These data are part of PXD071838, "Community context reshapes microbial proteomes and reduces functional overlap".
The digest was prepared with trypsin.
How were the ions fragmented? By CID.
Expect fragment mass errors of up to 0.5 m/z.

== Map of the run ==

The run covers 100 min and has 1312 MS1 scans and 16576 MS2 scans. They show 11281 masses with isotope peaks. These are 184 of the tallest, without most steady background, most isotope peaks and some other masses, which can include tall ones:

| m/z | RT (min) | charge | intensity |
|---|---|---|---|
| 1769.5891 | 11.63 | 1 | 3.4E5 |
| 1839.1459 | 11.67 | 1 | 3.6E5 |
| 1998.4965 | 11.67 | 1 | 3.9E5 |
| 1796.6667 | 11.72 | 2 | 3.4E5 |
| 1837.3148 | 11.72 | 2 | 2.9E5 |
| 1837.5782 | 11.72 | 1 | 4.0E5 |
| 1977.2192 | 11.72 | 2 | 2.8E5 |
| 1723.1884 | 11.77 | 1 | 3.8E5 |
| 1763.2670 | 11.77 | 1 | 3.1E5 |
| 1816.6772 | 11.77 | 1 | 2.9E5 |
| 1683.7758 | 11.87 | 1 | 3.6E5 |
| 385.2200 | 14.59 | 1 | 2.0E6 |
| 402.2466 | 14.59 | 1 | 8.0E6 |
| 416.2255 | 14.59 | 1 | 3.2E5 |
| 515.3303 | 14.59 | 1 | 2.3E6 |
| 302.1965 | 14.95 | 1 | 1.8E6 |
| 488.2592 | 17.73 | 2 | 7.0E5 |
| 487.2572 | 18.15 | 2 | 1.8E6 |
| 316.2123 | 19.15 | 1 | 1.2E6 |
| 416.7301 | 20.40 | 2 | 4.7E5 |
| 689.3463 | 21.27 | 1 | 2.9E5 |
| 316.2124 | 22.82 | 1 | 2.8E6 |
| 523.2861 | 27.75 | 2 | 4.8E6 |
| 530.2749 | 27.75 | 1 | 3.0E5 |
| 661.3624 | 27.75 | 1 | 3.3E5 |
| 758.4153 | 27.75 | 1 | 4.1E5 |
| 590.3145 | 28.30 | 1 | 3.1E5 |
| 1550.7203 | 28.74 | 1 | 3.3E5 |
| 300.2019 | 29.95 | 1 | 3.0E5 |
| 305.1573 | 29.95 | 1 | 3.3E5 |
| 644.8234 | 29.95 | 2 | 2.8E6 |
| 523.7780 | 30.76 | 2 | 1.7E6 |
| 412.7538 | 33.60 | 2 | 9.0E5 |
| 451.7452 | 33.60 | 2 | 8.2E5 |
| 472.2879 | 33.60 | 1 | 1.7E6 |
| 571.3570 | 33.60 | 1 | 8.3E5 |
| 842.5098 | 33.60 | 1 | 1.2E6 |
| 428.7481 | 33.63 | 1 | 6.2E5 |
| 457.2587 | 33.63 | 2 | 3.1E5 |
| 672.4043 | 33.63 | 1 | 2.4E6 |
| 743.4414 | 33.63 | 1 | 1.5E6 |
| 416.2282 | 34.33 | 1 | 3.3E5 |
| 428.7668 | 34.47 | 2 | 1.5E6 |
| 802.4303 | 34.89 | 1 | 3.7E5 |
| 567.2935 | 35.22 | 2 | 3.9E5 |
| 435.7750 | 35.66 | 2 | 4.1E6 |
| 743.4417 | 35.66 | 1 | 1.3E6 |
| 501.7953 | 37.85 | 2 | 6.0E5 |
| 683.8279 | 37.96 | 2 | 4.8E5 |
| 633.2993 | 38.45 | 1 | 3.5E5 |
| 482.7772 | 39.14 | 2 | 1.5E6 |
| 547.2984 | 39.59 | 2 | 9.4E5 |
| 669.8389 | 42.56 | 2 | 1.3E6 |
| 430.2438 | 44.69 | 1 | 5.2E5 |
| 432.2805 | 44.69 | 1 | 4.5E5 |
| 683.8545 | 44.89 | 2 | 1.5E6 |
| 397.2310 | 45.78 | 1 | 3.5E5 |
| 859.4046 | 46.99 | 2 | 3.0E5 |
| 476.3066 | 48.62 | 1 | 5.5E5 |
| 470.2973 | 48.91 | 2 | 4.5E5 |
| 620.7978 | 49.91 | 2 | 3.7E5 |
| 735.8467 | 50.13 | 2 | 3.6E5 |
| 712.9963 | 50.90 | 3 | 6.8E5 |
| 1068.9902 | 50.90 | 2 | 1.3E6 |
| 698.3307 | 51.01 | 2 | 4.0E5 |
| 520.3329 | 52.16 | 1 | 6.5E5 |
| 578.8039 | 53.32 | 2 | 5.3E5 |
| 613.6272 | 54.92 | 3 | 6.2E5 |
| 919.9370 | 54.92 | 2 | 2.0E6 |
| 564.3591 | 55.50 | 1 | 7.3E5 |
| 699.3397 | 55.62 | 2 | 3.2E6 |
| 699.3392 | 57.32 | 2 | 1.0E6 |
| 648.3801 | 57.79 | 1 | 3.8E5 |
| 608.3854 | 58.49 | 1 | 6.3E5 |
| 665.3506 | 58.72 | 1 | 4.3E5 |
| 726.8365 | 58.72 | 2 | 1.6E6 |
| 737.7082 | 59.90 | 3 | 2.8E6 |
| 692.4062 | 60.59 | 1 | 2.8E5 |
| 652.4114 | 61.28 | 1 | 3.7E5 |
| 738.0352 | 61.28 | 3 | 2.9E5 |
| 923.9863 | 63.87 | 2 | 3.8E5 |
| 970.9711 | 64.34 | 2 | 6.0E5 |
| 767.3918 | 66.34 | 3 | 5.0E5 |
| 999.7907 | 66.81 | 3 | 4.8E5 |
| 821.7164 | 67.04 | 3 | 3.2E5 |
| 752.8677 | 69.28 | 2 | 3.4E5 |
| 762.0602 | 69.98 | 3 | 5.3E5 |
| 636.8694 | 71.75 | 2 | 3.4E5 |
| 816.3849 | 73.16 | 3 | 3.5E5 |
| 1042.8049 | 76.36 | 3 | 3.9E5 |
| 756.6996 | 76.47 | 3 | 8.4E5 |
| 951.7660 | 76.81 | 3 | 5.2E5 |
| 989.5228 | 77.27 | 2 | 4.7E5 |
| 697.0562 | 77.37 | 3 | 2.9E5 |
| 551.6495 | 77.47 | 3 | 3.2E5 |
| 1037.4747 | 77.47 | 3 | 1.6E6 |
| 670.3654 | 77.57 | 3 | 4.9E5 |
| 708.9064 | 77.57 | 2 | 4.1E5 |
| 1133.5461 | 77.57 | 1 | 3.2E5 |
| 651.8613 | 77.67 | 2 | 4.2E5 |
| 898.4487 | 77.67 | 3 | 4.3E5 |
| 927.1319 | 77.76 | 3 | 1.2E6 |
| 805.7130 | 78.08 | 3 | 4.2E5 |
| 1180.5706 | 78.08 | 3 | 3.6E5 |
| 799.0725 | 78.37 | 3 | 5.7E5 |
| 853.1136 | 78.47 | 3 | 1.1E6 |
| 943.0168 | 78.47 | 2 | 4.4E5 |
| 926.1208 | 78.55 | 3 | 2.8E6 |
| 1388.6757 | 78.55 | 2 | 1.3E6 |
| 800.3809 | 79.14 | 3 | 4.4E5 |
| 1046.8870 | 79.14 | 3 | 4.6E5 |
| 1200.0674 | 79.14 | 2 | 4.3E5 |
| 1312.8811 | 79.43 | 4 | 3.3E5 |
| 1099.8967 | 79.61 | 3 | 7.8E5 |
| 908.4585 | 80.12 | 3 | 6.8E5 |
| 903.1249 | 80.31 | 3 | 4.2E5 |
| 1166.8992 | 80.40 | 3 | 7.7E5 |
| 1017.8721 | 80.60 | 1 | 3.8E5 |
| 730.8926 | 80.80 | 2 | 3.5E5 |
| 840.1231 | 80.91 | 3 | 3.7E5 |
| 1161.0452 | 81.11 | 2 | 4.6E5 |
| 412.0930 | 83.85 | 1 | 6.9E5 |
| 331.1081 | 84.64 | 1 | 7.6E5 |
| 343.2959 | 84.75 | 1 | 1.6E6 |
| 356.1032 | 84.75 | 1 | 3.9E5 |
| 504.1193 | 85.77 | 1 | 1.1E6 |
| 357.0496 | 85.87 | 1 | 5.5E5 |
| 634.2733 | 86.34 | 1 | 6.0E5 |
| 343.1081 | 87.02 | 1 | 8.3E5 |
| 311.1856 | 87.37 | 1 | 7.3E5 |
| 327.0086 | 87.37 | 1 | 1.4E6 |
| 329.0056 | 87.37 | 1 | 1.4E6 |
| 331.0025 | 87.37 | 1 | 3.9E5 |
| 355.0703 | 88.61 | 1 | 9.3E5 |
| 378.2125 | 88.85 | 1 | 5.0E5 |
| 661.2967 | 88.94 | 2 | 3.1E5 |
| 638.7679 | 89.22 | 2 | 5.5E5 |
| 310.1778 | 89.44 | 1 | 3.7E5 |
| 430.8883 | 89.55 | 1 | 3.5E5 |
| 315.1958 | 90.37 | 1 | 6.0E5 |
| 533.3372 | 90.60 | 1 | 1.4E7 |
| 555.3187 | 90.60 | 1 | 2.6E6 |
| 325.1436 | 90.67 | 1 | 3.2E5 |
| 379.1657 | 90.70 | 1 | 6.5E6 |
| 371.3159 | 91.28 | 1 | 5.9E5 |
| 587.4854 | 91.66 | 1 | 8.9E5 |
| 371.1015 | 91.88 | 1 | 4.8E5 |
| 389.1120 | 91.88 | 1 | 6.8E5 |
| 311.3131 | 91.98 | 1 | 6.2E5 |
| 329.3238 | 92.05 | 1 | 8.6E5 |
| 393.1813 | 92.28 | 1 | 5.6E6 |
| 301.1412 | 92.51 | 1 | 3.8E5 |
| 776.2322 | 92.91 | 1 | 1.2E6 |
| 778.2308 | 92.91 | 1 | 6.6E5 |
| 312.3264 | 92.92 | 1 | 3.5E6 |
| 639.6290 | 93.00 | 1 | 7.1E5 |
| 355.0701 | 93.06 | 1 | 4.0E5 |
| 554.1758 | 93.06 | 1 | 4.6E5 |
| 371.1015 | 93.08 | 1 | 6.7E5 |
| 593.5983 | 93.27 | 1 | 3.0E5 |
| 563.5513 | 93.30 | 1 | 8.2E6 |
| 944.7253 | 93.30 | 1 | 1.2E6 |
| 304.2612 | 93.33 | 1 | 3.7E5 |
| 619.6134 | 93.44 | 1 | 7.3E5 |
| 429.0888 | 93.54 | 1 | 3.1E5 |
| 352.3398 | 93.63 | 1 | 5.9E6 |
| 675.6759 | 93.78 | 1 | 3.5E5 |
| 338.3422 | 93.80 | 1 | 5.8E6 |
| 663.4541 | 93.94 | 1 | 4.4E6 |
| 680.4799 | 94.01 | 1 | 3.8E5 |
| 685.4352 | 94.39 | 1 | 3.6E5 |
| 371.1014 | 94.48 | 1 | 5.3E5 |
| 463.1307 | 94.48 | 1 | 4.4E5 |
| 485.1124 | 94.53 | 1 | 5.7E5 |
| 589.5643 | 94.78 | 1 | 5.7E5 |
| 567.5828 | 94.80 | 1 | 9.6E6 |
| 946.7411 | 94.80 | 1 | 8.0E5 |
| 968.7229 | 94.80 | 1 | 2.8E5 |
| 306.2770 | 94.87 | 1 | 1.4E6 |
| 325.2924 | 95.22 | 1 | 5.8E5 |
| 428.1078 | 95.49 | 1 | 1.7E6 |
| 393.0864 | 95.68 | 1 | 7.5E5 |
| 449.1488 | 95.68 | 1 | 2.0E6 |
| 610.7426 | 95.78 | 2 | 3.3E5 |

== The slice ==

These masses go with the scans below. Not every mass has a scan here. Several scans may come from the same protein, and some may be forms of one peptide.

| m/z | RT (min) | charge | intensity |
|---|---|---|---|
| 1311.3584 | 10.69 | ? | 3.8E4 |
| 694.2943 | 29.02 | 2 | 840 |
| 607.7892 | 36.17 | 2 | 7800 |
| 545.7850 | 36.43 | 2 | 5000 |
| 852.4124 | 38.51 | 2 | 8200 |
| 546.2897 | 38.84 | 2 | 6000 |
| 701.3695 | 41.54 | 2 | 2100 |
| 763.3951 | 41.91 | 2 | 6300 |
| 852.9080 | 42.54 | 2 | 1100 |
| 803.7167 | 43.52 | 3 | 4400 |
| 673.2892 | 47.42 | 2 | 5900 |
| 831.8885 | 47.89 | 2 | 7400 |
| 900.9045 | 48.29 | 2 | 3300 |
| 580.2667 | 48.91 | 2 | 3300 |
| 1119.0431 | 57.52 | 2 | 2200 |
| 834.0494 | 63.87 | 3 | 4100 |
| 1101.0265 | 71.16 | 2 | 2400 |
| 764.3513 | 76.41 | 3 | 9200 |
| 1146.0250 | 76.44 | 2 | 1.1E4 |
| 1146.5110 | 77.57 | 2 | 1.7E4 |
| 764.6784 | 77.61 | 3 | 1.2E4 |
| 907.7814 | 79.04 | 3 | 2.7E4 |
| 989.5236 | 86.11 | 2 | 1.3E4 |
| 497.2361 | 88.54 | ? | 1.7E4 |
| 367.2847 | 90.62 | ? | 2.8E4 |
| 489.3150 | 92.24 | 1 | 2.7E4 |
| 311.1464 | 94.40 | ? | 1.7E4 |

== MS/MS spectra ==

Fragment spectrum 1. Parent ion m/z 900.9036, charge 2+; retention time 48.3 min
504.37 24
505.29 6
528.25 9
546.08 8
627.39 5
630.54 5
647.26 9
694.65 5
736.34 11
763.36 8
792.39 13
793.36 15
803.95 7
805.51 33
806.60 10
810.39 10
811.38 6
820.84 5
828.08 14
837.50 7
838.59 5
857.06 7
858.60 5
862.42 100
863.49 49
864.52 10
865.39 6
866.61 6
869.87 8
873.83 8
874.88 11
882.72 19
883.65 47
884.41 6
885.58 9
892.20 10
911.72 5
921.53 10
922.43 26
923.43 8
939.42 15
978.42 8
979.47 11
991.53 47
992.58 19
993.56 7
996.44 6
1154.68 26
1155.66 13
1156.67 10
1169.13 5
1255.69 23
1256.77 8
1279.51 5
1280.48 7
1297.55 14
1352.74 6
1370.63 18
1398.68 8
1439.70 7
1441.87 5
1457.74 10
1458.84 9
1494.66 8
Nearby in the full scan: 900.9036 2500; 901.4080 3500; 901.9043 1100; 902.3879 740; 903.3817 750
Assigned peaks: [(862.42, "y8"), (863.49, "y8+i"), (991.53, "y9"), (805.51, "y7"), (1154.68, "y10"), (922.43, "b9-NH3"), (504.37, "y4"), (1255.69, "y11"), (992.58, "y9+i"), (1370.63, "y12"), (939.42, "b9"), (793.36, "b8-NH3"), (1297.55, "b13"), (828.08, "y15-H2O²⁺"), (1155.66, "y10+i"), (792.39, "b8-H2O"), (979.47, "b10-NH3"), (806.60, "y7+i"), (1457.74, "y13"), (810.39, "b8"), (892.20, "p-H2O²⁺"), (647.26, "b7"), (1458.84, "y13+i"), (528.25, "b6-H2O"), (923.43, "b9-NH3+i"), (1256.77, "y11+i"), (1398.68, "b14"), (1494.66, "b15-NH3"), (978.42, "b10-H2O"), (1280.48, "b13-NH3"), (1439.70, "y13-H2O"), (1352.74, "y12-H2O"), (996.44, "b10"), (505.29, "y4+i"), (811.38, "b8+i"), (1279.51, "b13-H2O")]
Likeliest peptide: AGNTSDTYEGPGFTIDR
How sure: near certain
From: Ig-like domain (Group 3) (SAMN02745229_03264, A0A1M6C3D4, Butyrivibrio fibrisolvens)

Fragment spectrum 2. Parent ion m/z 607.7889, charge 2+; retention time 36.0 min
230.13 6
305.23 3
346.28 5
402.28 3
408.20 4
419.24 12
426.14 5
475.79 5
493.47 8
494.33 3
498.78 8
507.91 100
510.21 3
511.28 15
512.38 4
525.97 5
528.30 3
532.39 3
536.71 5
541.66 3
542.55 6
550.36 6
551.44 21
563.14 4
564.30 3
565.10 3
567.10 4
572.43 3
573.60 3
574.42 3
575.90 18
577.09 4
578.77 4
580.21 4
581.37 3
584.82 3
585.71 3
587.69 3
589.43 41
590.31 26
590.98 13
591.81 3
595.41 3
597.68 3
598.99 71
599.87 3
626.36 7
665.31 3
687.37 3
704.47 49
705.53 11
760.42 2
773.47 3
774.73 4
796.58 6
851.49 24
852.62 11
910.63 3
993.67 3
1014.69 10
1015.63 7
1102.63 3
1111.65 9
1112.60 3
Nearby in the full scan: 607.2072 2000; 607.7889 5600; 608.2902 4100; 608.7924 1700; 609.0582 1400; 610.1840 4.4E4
Assigned peaks: [(507.91, "y9²⁺"), (598.99, "p-H2O²⁺"), (704.47, "y7"), (589.43, "y6"), (851.49, "y8"), (551.44, "y10²⁺"), (511.28, "b4"), (419.24, "y4"), (852.62, "y8+i"), (705.53, "y7+i"), (1014.69, "y9"), (1015.63, "y9+i"), (626.36, "b5"), (796.58, "b7"), (346.28, "b3-H2O"), (512.38, "b4+i"), (910.63, "b8"), (665.31, "b6-H2O"), (305.23, "y3"), (572.43, "y6-NH3"), (532.39, "y5"), (402.28, "y4-NH3")]
Likeliest peptide: LSYM(+15.99)N(+0.98)GINTGK
How sure: near certain
From: Ech hydrogenase subunit A (SAMN02745229_01569, A0A1M5YMR2, Butyrivibrio fibrisolvens)

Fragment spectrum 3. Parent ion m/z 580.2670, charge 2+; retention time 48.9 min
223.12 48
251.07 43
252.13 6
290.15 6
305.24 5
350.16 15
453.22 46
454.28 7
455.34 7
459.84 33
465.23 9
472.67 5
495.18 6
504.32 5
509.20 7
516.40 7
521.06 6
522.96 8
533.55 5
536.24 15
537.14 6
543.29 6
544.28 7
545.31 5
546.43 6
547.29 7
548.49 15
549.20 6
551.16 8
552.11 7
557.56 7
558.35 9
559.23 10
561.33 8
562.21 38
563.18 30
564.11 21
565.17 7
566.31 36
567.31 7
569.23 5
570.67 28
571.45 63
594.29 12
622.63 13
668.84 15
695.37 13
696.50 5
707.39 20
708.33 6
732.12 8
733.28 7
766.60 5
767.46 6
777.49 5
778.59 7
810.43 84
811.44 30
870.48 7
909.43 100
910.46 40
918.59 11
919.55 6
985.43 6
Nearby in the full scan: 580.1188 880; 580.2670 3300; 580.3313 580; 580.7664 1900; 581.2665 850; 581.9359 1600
Assigned peaks: [(909.43, "y7"), (810.43, "y6"), (571.45, "p-H2O²⁺"), (223.12, "a2"), (453.22, "y3"), (251.07, "b2"), (910.46, "y7+i"), (566.31, "y4"), (811.44, "y6+i"), (707.39, "b6"), (350.16, "b3"), (695.37, "y5"), (594.29, "b5"), (465.23, "b4"), (454.28, "y3+i"), (567.31, "y4+i"), (870.48, "b7"), (290.15, "y2"), (985.43, "b8"), (549.20, "y4-NH3"), (708.33, "b6+i"), (696.50, "y5+i")]
Likeliest peptide: SYVDEIYDR
How sure: near certain
From: Glutamate dehydrogenase (SAMN02745229_00606, A0A1M5TS11, Butyrivibrio fibrisolvens)

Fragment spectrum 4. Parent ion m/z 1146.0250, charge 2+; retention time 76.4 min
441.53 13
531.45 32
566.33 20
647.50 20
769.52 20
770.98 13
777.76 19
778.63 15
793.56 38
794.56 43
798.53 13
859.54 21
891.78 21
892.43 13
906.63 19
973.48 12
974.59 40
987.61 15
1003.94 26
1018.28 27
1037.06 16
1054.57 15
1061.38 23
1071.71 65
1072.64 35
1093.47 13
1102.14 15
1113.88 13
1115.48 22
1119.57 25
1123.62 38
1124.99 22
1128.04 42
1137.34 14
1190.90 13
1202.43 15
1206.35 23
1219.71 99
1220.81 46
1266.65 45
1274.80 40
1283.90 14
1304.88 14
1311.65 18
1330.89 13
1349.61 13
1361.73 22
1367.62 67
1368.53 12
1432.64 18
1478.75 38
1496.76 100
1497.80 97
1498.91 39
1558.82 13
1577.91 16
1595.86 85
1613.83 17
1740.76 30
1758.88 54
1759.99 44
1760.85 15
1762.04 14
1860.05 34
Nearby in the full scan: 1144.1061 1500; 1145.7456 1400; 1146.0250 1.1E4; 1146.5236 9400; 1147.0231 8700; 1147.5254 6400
Assigned peaks: [(1496.76, "y12"), (1497.80, "y12+i"), (1595.86, "y13"), (1367.62, "y11"), (1758.88, "y14"), (1266.65, "y10"), (1759.99, "y14+i"), (974.59, "y8"), (1860.05, "y15"), (1119.57, "y9-H2O"), (859.54, "y7"), (906.63, "b8-H2O"), (1432.64, "b12"), (1577.91, "y13-H2O or b13-H2O"), (1137.34, "p-H2O²⁺"), (798.53, "y13²⁺"), (1368.53, "y11+i")]
Likeliest peptide: INGFTYVETEYDYYTGEVK
How sure: near certain
From: GGGtGRT protein (SAMN02745229_00013, A0A1M5PJP1, Butyrivibrio fibrisolvens)

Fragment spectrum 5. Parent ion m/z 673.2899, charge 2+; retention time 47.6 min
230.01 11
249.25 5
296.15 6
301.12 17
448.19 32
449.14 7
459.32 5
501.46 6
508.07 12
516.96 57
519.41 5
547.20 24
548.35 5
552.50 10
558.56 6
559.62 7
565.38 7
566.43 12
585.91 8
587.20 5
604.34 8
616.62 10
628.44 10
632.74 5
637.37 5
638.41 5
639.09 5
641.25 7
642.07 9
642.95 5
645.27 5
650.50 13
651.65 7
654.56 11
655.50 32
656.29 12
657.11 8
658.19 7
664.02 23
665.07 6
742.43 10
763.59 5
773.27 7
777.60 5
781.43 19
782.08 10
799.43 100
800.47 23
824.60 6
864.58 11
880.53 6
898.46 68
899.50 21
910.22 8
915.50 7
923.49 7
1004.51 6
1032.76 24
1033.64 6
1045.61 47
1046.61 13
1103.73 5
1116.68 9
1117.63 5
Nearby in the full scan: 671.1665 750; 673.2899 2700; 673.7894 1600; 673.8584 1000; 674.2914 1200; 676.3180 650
Assigned peaks: [(799.43, "y7"), (898.46, "y8"), (1045.61, "y9"), (448.19, "y4 or b4"), (547.20, "b5"), (800.47, "y7+i"), (899.50, "y8+i"), (781.43, "y7-H2O"), (301.12, "b3"), (1046.61, "y9+i"), (230.01, "b2"), (616.62, "y11²⁺"), (742.43, "y6"), (1116.68, "y10"), (604.34, "b6"), (1117.63, "y10+i"), (548.35, "b5+i"), (519.41, "a5"), (587.20, "b6-NH3")]
Likeliest peptide: NDAFVGFM(+15.99)GEDK
How sure: near certain
From: Ech hydrogenase subunit A (SAMN02745229_01569, A0A1M5YMR2, Butyrivibrio fibrisolvens)

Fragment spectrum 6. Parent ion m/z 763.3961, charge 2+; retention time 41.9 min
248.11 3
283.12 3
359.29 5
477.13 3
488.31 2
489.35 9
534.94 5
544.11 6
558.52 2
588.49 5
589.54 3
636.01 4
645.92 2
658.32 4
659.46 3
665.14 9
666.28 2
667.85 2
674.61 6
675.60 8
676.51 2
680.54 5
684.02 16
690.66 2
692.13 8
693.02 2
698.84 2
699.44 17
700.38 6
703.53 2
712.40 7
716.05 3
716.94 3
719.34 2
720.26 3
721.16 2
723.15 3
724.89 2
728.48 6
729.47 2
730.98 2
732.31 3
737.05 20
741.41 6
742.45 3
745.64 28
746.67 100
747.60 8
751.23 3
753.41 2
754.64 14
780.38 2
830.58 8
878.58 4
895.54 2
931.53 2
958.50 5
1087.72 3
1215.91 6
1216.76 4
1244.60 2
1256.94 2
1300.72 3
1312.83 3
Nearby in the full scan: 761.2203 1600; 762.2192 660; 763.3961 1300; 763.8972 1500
Assigned peaks: nothing assigned
Likeliest peptide: not identified

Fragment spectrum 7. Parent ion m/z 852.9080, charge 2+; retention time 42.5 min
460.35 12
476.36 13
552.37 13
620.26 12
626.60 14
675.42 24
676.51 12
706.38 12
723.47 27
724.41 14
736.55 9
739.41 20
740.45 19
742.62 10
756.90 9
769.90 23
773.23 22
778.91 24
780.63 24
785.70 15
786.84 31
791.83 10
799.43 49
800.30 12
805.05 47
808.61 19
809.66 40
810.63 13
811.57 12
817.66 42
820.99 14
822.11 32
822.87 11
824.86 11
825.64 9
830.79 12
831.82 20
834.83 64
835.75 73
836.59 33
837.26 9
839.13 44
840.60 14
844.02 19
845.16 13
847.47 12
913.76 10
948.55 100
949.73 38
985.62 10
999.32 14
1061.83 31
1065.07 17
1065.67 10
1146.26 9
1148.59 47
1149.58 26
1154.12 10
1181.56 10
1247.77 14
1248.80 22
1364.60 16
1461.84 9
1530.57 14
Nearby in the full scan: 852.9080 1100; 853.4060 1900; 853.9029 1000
Assigned peaks: [(948.55, "y9"), (1148.59, "y11"), (949.73, "y9+i"), (1061.83, "y10"), (1149.58, "y11+i"), (675.42, "y6"), (739.41, "b7-H2O"), (844.02, "p-H2O²⁺"), (1530.57, "b15"), (1247.77, "y12"), (840.60, "b8-H2O"), (847.47, "y8"), (676.51, "y6+i"), (1461.84, "y14")]
Likeliest peptide: ENVDVSITGN(+0.98)STNPTR
How sure: likely
Next best: ENVDVSITGNSTN(+0.98)PTR - long shot
The peaks do not settle the modification site.
From: GGGtGRT protein (SAMN02745229_00013, A0A1M5PJP1, Butyrivibrio fibrisolvens)

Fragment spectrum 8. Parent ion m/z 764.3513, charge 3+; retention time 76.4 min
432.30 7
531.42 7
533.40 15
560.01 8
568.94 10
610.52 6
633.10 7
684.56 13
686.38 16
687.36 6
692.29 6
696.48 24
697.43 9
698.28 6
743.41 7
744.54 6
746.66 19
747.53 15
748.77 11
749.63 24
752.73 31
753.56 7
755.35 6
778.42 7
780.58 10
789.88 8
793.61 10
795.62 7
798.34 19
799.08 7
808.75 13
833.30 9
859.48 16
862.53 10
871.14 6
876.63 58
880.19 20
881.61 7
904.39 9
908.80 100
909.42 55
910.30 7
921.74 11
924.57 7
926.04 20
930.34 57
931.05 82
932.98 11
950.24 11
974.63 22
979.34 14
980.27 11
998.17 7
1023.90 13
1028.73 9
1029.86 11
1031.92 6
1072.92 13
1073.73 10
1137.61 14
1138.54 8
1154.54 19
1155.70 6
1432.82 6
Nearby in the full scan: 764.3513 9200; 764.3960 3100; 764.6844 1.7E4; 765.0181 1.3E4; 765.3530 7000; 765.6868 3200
The same neutral mass as scan 4, in a different charge state and at about the same time. Recurring here: scan 4's b12, y7 and y8.
Assigned peaks: [(930.34, "y15²⁺ or b15²⁺"), (696.48, "y6 or b6"), (974.63, "y8"), (880.19, "y14²⁺ or b14²⁺"), (1154.54, "b10"), (798.34, "y13²⁺ or b13²⁺"), (859.48, "y7"), (533.40, "y5 or b5"), (1137.61, "y9"), (684.56, "y11²⁺"), (1072.92, "b18²⁺"), (950.24, "b16-H2O²⁺"), (921.74, "b15-H2O²⁺ or y15-H2O²⁺"), (568.94, "b10-H2O²⁺"), (1138.54, "y9+i"), (795.62, "b7"), (924.57, "b8"), (778.42, "b7-NH3"), (1432.82, "b12"), (1155.70, "b10+i")]
Likeliest peptide: INGFTYVETEYDYYTGEVK
How sure: very likely
From: GGGtGRT protein (SAMN02745229_00013, A0A1M5PJP1, Butyrivibrio fibrisolvens)

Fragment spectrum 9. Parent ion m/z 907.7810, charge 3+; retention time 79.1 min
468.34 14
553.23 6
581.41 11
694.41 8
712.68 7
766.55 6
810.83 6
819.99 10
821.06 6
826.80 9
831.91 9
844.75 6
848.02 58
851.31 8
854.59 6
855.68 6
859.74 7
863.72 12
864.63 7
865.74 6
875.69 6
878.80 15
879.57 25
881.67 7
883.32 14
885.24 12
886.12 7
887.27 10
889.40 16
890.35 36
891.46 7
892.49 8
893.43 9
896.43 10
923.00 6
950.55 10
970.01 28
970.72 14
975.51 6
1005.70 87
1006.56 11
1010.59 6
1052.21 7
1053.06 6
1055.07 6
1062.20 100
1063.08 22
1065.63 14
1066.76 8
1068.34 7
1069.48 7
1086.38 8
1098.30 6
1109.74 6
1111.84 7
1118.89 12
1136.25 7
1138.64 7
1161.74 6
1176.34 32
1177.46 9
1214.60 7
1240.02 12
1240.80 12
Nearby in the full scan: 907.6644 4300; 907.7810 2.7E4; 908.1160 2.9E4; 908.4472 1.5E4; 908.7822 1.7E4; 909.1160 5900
Assigned peaks: [(1062.20, "y19²⁺"), (1005.70, "y18²⁺"), (848.02, "y15²⁺"), (1176.34, "y21²⁺"), (970.01, "y17²⁺"), (468.34, "b4-H2O"), (1118.89, "y20²⁺"), (1240.02, "y22²⁺"), (581.41, "b5-H2O"), (896.43, "b8"), (694.41, "b6-H2O")]
Likeliest peptide: ELQDIIAIMGMDELSDEDKLTVSR
How sure: very likely
From: ATP synthase subunit beta (atpD, A0A1M6BYC6, Butyrivibrio fibrisolvens)

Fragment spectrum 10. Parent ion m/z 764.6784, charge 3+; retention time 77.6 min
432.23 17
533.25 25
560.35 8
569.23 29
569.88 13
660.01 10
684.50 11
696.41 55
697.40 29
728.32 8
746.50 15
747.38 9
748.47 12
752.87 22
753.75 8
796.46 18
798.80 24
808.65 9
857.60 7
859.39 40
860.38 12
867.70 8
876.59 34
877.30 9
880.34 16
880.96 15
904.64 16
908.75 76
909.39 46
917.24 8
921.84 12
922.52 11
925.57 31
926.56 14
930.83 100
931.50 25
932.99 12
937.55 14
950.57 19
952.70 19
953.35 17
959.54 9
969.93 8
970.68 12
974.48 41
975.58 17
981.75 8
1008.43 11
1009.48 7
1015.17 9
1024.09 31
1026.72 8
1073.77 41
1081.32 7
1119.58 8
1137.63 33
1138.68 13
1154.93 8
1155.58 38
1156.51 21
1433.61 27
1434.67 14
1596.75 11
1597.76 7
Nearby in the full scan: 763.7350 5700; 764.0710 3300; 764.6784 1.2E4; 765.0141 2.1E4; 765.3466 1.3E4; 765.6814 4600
Compared with scan 8, this peptide measures about 0.98 Da heavier. The peaks in common include scan 8's y7, y8, y9 and y11²⁺.
Assigned peaks: [(930.83, "b15²⁺ or y15²⁺"), (696.41, "y6"), (974.48, "y8"), (1073.77, "b18²⁺"), (859.39, "y7"), (1155.58, "b10"), (1137.63, "y9"), (925.57, "b8"), (1024.09, "b17²⁺"), (569.23, "y9²⁺ or b10-H2O²⁺"), (1433.61, "b12"), (533.25, "y5"), (798.80, "b13²⁺ or y13²⁺"), (1156.51, "b10+i"), (950.57, "b16-H2O²⁺"), (796.46, "b7"), (975.58, "y8+i"), (432.23, "y4"), (880.34, "b14²⁺ or y14²⁺"), (1434.67, "b12+i"), (926.56, "b8+i"), (1138.68, "y9+i"), (860.38, "y7+i"), (1596.75, "b13"), (684.50, "y11²⁺"), (660.01, "b11²⁺"), (1015.17, "b17-H2O²⁺"), (959.54, "b16²⁺"), (560.35, "y9-H2O²⁺"), (1119.58, "y9-H2O"), (1597.76, "b13+i")]
Likeliest peptide: IN(+0.98)GFTYVETEYDYYTGEVK
How sure: likely
From: GGGtGRT protein (SAMN02745229_00013, A0A1M5PJP1, Butyrivibrio fibrisolvens), if the peptide is right

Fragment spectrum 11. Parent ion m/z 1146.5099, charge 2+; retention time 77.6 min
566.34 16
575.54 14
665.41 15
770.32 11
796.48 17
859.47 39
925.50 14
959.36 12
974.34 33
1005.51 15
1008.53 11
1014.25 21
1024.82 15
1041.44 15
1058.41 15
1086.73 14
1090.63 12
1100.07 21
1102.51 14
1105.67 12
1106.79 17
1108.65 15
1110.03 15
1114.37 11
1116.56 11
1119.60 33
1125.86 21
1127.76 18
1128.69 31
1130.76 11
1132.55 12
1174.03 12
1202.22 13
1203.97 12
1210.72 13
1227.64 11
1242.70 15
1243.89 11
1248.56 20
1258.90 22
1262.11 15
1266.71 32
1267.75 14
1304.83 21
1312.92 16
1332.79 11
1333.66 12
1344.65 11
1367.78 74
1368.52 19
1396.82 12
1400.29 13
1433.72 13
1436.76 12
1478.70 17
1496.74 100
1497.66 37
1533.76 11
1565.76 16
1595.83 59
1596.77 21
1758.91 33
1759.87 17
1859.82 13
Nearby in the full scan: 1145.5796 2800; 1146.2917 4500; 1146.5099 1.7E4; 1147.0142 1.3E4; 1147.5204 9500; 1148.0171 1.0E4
Compared with scan 4, this peptide measures about 0.97 Da heavier. Shared peaks include scan 4's y7, y10, y11, y12, y13, y14 and y15.
Assigned peaks: [(1496.74, "y12"), (1367.78, "y11"), (1595.83, "y13"), (859.47, "y7"), (1497.66, "y12+i"), (1758.91, "y14"), (1266.71, "y10"), (796.48, "b7"), (1478.70, "y12-H2O"), (1267.75, "y10+i"), (925.50, "b8"), (1433.72, "b12"), (1859.82, "y15"), (1008.53, "b9-H2O")]
Likeliest peptide: IN(+0.98)GFTYVETEYDYYTGEVK
How sure: very likely
From: GGGtGRT protein (SAMN02745229_00013, A0A1M5PJP1, Butyrivibrio fibrisolvens)

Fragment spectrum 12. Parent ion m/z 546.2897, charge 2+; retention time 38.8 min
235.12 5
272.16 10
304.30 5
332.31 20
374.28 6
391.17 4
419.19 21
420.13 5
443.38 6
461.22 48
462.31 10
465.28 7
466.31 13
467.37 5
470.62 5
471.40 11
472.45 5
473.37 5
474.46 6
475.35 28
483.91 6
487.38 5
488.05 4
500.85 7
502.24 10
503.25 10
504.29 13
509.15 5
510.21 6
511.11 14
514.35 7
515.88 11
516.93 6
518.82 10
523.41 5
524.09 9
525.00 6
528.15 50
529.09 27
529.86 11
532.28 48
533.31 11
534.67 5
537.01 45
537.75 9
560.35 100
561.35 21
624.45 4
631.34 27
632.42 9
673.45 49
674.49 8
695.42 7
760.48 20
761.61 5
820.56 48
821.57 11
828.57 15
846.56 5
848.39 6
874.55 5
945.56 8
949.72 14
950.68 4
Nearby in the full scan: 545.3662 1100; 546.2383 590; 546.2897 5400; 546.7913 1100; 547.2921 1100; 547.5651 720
Assigned peaks: [(560.35, "y5"), (673.45, "y6"), (532.28, "b5"), (461.22, "y4"), (820.56, "y7"), (537.01, "p-H2O²⁺"), (475.35, "y8²⁺"), (631.34, "b6"), (561.35, "y5+i"), (419.19, "b4"), (332.31, "y3"), (760.48, "b7"), (511.11, "y9²⁺"), (504.29, "a5"), (466.31, "y8-H2O²⁺"), (533.31, "b5+i"), (821.57, "y7+i"), (272.16, "b3"), (462.31, "y4+i"), (632.42, "b6+i"), (674.49, "y6+i"), (945.56, "b9"), (514.35, "b5-H2O"), (420.13, "b4+i"), (761.61, "b7+i"), (874.55, "b8"), (391.17, "a4")]
Likeliest peptide: AAEFIVENAK
How sure: near certain
From: Trigger factor (tig, A0A1M6FL79, Butyrivibrio fibrisolvens)

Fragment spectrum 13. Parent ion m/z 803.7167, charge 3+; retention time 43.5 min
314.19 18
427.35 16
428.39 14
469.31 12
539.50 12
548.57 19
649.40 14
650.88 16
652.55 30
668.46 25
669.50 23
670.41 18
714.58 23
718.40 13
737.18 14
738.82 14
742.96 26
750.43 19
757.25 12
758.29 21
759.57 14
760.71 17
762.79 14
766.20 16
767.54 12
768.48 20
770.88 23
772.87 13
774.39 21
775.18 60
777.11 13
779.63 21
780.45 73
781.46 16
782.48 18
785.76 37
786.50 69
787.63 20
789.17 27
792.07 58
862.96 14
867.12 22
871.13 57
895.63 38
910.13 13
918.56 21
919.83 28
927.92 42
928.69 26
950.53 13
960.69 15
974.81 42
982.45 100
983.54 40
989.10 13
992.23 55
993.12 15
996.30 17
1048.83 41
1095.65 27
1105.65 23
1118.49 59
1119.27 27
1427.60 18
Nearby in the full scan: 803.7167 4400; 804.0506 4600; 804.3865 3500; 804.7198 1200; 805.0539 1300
Assigned peaks: [(982.45, "y9"), (780.45, "y7"), (1118.49, "b21²⁺"), (871.13, "y16²⁺"), (992.23, "y18²⁺"), (927.92, "y17²⁺"), (1048.83, "y19²⁺"), (983.54, "y9+i"), (895.63, "y8"), (652.55, "b6-NH3"), (1095.65, "y10"), (714.58, "b13²⁺"), (779.63, "b7-H2O"), (758.29, "b14²⁺ or y14²⁺"), (548.57, "y10²⁺"), (314.19, "b3"), (427.35, "b4"), (781.46, "y7+i")]
Likeliest peptide: SILIQNQPESGM(+15.99)ISDM(+15.99)QSTAAR
How sure: very likely
From: Putative aldouronate transport system permease protein (SAMN02745229_01000, A0A1M5WD15, Butyrivibrio fibrisolvens)

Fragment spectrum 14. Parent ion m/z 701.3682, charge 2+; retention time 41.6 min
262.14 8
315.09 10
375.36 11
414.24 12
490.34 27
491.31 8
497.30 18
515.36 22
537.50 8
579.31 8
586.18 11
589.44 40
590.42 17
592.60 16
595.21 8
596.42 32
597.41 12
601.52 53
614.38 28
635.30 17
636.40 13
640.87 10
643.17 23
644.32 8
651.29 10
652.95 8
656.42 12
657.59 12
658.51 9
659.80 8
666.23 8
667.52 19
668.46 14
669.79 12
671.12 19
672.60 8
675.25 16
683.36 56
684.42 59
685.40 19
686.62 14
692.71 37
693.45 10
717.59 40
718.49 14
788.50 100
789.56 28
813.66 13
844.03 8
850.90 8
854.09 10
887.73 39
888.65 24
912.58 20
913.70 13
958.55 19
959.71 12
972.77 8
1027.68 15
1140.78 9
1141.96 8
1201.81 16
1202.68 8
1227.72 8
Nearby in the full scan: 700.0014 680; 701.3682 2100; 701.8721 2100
Assigned peaks: [(788.50, "y7"), (601.52, "y11²⁺"), (717.59, "y6"), (589.44, "y5"), (887.73, "y8"), (692.71, "p-H2O²⁺"), (596.42, "b6-H2O"), (789.56, "y7+i"), (614.38, "b6"), (490.34, "y4"), (888.65, "y8+i"), (515.36, "b5"), (912.58, "b9"), (667.52, "b7-H2O"), (958.55, "y9"), (497.30, "b5-H2O"), (590.42, "y5+i"), (1201.81, "y11"), (1027.68, "b10"), (718.49, "y6+i"), (913.70, "b9+i"), (959.71, "y9+i"), (375.36, "y3"), (1140.78, "b11"), (1227.72, "b12"), (1202.68, "y11+i"), (491.31, "y4+i"), (262.14, "y2")]
Likeliest peptide: TVNEAVAQVDISR
How sure: near certain
From: UPF0735 ACT domain-containing protein SAMN02745229_03843 (SAMN02745229_03843, A0A1M6F3M1, Butyrivibrio fibrisolvens)

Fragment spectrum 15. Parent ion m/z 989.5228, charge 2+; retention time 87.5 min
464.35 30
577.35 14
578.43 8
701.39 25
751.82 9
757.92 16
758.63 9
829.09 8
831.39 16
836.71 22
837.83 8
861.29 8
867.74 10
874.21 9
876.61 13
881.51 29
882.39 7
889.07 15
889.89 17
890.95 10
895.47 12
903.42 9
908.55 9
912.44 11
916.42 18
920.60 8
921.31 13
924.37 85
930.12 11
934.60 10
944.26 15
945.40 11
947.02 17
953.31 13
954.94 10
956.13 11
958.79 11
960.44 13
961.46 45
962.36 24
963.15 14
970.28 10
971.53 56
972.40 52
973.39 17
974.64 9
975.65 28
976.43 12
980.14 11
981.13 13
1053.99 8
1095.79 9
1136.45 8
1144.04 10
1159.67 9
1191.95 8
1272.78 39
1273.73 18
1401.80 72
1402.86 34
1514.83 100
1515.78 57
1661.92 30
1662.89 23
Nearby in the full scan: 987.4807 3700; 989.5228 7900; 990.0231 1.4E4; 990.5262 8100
Assigned peaks: [(1514.83, "b14"), (924.37, "b17²⁺"), (1401.80, "b13"), (1515.78, "b14+i"), (1272.78, "b12"), (1402.86, "b13+i"), (464.35, "y4"), (1661.92, "b15"), (701.39, "b13²⁺"), (1662.89, "b15+i"), (1273.73, "b12+i"), (757.92, "b14²⁺"), (577.35, "y5"), (934.60, "y8"), (1159.67, "b11")]
Likeliest peptide: AVVTLTEDSKDIEIFQGL
How sure: very likely
From: Large ribosomal subunit protein uL23 (rplW, A0A1M5ZRX1, Butyrivibrio fibrisolvens)

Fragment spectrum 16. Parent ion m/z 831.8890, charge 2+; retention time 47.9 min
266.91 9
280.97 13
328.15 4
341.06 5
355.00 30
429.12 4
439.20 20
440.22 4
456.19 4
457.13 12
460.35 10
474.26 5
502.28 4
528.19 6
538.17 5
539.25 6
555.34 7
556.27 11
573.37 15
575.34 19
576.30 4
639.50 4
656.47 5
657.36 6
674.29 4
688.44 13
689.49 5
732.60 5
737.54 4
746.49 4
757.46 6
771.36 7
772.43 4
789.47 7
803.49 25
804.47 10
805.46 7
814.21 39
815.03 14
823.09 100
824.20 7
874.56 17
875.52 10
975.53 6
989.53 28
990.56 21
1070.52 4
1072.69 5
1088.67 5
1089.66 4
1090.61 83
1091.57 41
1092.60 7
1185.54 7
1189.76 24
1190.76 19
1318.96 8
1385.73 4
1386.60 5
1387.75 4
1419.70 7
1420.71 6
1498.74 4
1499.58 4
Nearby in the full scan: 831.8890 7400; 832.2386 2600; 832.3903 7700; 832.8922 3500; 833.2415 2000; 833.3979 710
Assigned peaks: [(823.09, "p-H2O²⁺"), (1090.61, "y10"), (1091.57, "y10+i"), (989.53, "y9"), (803.49, "y7"), (1189.76, "y11"), (990.56, "y9+i"), (575.34, "y5"), (1190.76, "y11+i"), (874.56, "y8"), (573.37, "b5"), (688.44, "y6"), (457.13, "b4-NH3"), (556.27, "b5-NH3"), (875.52, "y8+i"), (804.47, "y7+i"), (460.35, "y4"), (789.47, "b7"), (555.34, "b5-H2O"), (1185.54, "b11-H2O"), (1419.70, "y13"), (771.36, "b7-H2O"), (657.36, "b6-NH3"), (975.53, "b9"), (1420.71, "y13+i"), (689.49, "y6+i"), (1072.69, "y10-H2O"), (474.26, "b4"), (1088.67, "b10"), (1386.60, "b13-NH3"), (656.47, "b6-H2O"), (1387.75, "b13-NH3+i"), (1498.74, "b14-H2O"), (1089.66, "b10+i"), (456.19, "b4-H2O"), (1070.52, "b10-H2O"), (328.15, "b3-NH3"), (576.30, "y5+i"), (1385.73, "b13-H2O"), (1499.58, "b14-H2O+i"), (674.29, "b6")]
Likeliest peptide: QDTEVTDADIDAEIK
How sure: near certain
From: Trigger factor (tig, A0A1M6FL79, Butyrivibrio fibrisolvens)

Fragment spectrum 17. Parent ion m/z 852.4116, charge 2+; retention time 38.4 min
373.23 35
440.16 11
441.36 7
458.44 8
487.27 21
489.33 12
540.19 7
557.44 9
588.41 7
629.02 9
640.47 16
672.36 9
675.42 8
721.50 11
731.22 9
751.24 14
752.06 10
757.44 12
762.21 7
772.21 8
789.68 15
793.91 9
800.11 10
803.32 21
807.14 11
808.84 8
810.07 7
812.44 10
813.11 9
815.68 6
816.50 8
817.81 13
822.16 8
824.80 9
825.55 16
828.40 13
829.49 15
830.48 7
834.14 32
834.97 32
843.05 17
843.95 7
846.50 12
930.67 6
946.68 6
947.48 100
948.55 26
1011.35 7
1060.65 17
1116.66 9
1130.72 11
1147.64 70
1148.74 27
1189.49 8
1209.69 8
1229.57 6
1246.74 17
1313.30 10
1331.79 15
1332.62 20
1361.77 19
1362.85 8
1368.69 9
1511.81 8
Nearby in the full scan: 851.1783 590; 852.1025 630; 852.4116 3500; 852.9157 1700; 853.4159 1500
Assigned peaks: [(947.48, "y9"), (1147.64, "y11"), (373.23, "y3"), (1148.74, "y11+i"), (948.55, "y9+i"), (487.27, "y4"), (1361.77, "y13"), (1246.74, "y12"), (1060.65, "y10"), (829.49, "y8-NH3"), (1331.79, "b13"), (846.50, "y8"), (757.44, "b7"), (1130.72, "y11-NH3"), (440.16, "b4-H2O"), (557.44, "b5"), (731.22, "y14²⁺"), (1116.66, "b11"), (1362.85, "y13+i"), (675.42, "y6"), (1511.81, "b15-H2O"), (540.19, "b5-NH3"), (588.41, "y5")]
Likeliest peptide: ENVDVSITGNSTNPTR
How sure: near certain
From: GGGtGRT protein (SAMN02745229_00013, A0A1M5PJP1, Butyrivibrio fibrisolvens)

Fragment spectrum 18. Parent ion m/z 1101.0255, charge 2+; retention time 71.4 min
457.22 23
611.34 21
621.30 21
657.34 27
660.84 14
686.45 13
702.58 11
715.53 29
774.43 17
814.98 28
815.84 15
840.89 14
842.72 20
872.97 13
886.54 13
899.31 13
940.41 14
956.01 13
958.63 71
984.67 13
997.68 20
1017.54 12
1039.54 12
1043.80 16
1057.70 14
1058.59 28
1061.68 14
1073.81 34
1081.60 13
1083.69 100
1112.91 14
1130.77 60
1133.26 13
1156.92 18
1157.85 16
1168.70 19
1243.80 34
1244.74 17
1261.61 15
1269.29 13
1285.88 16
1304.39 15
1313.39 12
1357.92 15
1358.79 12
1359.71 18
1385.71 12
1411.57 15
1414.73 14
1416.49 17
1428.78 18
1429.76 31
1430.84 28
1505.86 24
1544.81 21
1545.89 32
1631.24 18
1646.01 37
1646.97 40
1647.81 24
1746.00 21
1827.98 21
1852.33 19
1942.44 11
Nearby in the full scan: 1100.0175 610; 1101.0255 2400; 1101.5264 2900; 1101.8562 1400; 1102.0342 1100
Assigned peaks: [(958.63, "b9"), (1130.77, "y10"), (1646.97, "y15+i"), (1646.01, "y15"), (1243.80, "y11"), (1429.76, "y13"), (715.53, "y13²⁺"), (1430.84, "y13+i"), (657.34, "b6"), (457.22, "b4"), (1827.98, "b17"), (1544.81, "y14"), (997.68, "y9-H2O"), (1168.70, "b11-H2O"), (1244.74, "y11+i"), (940.41, "b9-H2O"), (872.97, "y16²⁺"), (702.58, "y6")]
Likeliest peptide: (-17.03)-QDTEVTDADIDAEIKAELNK
How sure: near certain
From: Trigger factor (tig, A0A1M6FL79, Butyrivibrio fibrisolvens)

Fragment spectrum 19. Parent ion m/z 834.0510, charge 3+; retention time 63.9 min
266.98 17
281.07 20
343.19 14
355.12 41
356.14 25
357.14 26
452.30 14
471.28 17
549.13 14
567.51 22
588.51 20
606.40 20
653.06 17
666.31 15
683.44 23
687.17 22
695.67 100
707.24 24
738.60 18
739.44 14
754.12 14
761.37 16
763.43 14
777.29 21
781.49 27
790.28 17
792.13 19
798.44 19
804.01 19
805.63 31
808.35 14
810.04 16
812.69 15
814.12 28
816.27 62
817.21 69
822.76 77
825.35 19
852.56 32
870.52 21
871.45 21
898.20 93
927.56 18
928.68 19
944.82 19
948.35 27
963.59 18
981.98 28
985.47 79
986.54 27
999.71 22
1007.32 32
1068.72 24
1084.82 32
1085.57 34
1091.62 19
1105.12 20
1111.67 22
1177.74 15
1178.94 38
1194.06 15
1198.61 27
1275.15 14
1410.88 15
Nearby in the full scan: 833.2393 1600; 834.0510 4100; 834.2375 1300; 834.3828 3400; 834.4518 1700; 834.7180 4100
Assigned peaks: [(695.67, "b11²⁺"), (816.27, "b13²⁺"), (948.35, "b15²⁺"), (1068.72, "b18-H2O²⁺"), (707.24, "y7"), (1111.67, "y10"), (870.52, "y8"), (606.40, "y6"), (1177.74, "b20²⁺"), (549.13, "y5")]
Likeliest peptide: MQYQGLTM(+15.99)EQYLQYTGTTAEK
How sure: toss-up
Next best: M(+15.99)QYQGLTMEQYLQYTGTTAEK - long shot
The peaks do not settle the modification site.
From: Trigger factor (tig, A0A1M6FL79, Butyrivibrio fibrisolvens), if the peptide is right

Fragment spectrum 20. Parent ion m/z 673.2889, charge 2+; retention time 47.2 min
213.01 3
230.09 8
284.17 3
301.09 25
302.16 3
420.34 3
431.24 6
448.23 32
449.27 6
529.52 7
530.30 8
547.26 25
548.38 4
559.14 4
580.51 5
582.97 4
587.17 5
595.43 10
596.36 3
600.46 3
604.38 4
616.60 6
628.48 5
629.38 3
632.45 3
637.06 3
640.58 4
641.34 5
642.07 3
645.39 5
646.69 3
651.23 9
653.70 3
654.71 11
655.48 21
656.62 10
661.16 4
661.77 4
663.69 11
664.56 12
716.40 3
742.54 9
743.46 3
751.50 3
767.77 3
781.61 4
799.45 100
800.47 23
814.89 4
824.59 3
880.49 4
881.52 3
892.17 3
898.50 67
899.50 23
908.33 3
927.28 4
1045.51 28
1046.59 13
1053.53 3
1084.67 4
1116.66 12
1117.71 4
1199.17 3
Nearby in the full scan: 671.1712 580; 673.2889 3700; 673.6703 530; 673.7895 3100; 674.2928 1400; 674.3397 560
The same precursor as scan 5 and at about the same time. Shared peaks include that scan's b3, b5, b6, y6, y7, y8, y9 and y10.
Assigned peaks: [(799.45, "y7"), (898.50, "y8"), (448.23, "y4 or b4"), (1045.51, "y9"), (301.09, "b3"), (547.26, "b5"), (899.50, "y8+i"), (800.47, "y7+i"), (1046.59, "y9+i"), (664.56, "p-H2O²⁺"), (1116.66, "y10"), (595.43, "y5"), (742.54, "y6"), (230.09, "b2"), (530.30, "b5-NH3"), (604.38, "b6"), (548.38, "b5+i"), (1117.71, "y10+i"), (1084.67, "b10"), (420.34, "a4"), (743.46, "y6+i"), (284.17, "b3-NH3"), (213.01, "b2-NH3"), (751.50, "b7"), (596.36, "y5+i")]
Likeliest peptide: NDAFVGFM(+15.99)GEDK
How sure: near certain
From: Ech hydrogenase subunit A (SAMN02745229_01569, A0A1M5YMR2, Butyrivibrio fibrisolvens)

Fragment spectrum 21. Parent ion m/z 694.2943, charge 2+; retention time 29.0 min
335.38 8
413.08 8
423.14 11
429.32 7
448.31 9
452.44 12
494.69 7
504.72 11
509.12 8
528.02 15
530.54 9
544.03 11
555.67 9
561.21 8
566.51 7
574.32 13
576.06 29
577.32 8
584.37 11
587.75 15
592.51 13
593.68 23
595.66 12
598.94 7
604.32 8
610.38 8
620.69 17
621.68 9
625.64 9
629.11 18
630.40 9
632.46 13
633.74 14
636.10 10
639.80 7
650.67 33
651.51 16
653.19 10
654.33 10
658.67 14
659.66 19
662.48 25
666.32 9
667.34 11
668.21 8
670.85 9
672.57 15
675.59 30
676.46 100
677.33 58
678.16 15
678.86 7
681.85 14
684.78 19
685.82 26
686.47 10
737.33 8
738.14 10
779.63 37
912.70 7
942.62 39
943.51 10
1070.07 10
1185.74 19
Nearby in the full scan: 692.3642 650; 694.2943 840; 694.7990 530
Assigned peaks: [(942.62, "y7"), (779.63, "y6"), (593.68, "y9²⁺"), (1185.74, "y9"), (629.11, "y10²⁺"), (943.51, "y7+i"), (737.33, "b6"), (429.32, "b4-NH3")]
Likeliest peptide: MADQYQM(+15.99)EVEK
How sure: near certain
From: Trigger factor (tig, A0A1M6FL79, Butyrivibrio fibrisolvens)

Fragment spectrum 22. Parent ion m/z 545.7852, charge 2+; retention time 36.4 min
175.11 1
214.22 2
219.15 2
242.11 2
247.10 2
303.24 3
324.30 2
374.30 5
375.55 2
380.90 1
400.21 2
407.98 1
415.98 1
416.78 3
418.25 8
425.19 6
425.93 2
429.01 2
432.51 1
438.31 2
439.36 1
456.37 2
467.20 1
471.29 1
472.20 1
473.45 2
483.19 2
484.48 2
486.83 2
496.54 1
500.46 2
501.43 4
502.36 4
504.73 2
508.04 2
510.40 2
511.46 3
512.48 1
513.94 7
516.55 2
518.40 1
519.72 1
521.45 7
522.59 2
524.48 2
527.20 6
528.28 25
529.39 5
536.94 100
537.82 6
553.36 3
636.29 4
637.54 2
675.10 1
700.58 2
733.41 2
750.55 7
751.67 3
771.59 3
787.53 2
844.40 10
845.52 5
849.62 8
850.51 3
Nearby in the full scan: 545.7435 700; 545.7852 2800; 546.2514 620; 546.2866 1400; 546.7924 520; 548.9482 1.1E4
Assigned peaks: [(536.94, "p-H2O²⁺"), (849.62, "y7"), (750.55, "y6"), (521.45, "y4"), (374.30, "y3"), (636.29, "y5"), (771.59, "b7-NH3"), (751.67, "y6+i"), (303.24, "y2"), (553.36, "b5-NH3"), (850.51, "y7+i"), (522.59, "y4+i"), (324.30, "b3-NH3")]
Likeliest peptide: QIVNDFAQR
How sure: near certain
From: Trigger factor (tig, A0A1M6FL79, Butyrivibrio fibrisolvens)

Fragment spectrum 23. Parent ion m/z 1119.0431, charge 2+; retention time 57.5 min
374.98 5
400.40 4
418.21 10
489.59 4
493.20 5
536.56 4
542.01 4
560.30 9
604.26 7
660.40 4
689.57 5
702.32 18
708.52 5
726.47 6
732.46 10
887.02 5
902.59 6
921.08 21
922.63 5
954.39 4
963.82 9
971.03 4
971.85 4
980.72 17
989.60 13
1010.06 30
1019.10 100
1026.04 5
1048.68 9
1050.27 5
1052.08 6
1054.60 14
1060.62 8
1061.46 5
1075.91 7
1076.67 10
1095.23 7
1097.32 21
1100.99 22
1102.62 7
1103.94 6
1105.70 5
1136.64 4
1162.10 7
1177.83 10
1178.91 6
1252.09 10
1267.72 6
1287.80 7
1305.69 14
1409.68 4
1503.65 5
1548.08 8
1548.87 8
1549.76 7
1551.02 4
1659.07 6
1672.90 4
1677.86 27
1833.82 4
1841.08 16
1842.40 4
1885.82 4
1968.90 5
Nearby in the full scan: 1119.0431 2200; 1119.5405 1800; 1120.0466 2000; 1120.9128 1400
Assigned peaks: [(1019.10, "y18²⁺"), (1010.06, "y18-H2O²⁺"), (1677.86, "y15"), (921.08, "y16²⁺"), (1841.08, "y16"), (1305.69, "y12"), (1054.60, "y19²⁺"), (989.60, "y9"), (1177.83, "y11"), (1076.67, "y10"), (418.21, "y4"), (560.30, "b5"), (1060.62, "b9"), (1287.80, "y12-H2O"), (902.59, "y8"), (1178.91, "y11+i"), (1061.46, "b9+i"), (708.52, "y13-H2O²⁺"), (400.40, "y4-H2O"), (660.40, "y6"), (1672.90, "b15-H2O")]
Likeliest peptide: EAPVYEDQQTSSEILETGIK
How sure: near certain
From: ATP synthase subunit beta (atpD, A0A1M6BYC6, Butyrivibrio fibrisolvens)

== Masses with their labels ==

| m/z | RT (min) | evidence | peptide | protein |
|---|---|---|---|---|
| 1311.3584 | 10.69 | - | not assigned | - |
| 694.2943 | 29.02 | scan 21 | MADQYQM(+15.99)EVEK | tig |
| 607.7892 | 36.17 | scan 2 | LSYM(+15.99)N(+0.98)GINTGK | Ech hydrogenase subunit A (A0A1M5YMR2) |
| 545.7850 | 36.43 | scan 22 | QIVNDFAQR | tig |
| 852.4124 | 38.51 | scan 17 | ENVDVSITGNSTNPTR | GGGtGRT protein (A0A1M5PJP1) |
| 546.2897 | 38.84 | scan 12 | AAEFIVENAK | tig |
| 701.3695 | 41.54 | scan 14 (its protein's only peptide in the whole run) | TVNEAVAQVDISR | UPF0735 ACT domain-containing protein SAMN02745229_03843 (A0A1M6F3M1) (rests on one peptide) |
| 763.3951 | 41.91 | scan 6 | not assigned | - |
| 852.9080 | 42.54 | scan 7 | ENVDVSITGN(+0.98)STNPTR (site uncertain) | GGGtGRT protein (A0A1M5PJP1) |
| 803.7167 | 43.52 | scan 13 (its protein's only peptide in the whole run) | SILIQNQPESGM(+15.99)ISDM(+15.99)QSTAAR | Putative aldouronate transport system permease protein (A0A1M5WD15) (rests on one peptide) |
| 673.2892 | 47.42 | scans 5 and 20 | NDAFVGFM(+15.99)GEDK | Ech hydrogenase subunit A (A0A1M5YMR2) |
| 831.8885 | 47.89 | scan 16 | QDTEVTDADIDAEIK | tig |
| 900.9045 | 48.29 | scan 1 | AGNTSDTYEGPGFTIDR | Ig-like domain (Group 3) (A0A1M6C3D4) |
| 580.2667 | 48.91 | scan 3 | SYVDEIYDR | Glutamate dehydrogenase (A0A1M5TS11) |
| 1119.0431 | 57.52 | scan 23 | EAPVYEDQQTSSEILETGIK | atpD |
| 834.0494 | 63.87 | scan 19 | MQYQGLTM(+15.99)EQYLQYTGTTAEK (only a guess) | tig, if the peptide is right |
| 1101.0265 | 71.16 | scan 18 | (-17.03)-QDTEVTDADIDAEIKAELNK | tig |
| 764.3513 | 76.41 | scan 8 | INGFTYVETEYDYYTGEVK | GGGtGRT protein (A0A1M5PJP1) |
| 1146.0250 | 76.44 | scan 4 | INGFTYVETEYDYYTGEVK | GGGtGRT protein (A0A1M5PJP1) |
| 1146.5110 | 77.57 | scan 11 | IN(+0.98)GFTYVETEYDYYTGEVK | GGGtGRT protein (A0A1M5PJP1) |
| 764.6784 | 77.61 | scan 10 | IN(+0.98)GFTYVETEYDYYTGEVK (uncertain) | GGGtGRT protein (A0A1M5PJP1), if the peptide is right |
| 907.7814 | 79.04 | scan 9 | ELQDIIAIMGMDELSDEDKLTVSR | atpD |
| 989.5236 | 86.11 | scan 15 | AVVTLTEDSKDIEIFQGL | rplW |
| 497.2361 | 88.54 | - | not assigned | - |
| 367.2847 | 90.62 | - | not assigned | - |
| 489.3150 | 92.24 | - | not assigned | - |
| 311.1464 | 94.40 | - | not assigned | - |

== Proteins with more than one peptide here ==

- Scans 2, 5 and 20: 2 peptides of Ech hydrogenase subunit A (SAMN02745229_01569, A0A1M5YMR2, Butyrivibrio fibrisolvens). These scans cover residues 578-600 of its 647 residues.
- Scans 4, 7, 8, 11 and 17: 2 peptides of GGGtGRT protein (SAMN02745229_00013, A0A1M5PJP1, Butyrivibrio fibrisolvens). These scans cover residues 167-185 and 221-236 of its 339 residues. Scan 10 may belong here too.
- Scans 9 and 23: 2 peptides of ATP synthase subunit beta (atpD, A0A1M6BYC6, Butyrivibrio fibrisolvens). These scans cover residues 116-135 and 374-397 of its 464 residues.
- Scans 12, 16, 18, 21 and 22: 5 peptides of Trigger factor (tig, A0A1M6FL79, Butyrivibrio fibrisolvens). These scans cover residues 129-148, 314-322, 385-395 and 417-426 of its 488 residues. Scan 19 may belong here too.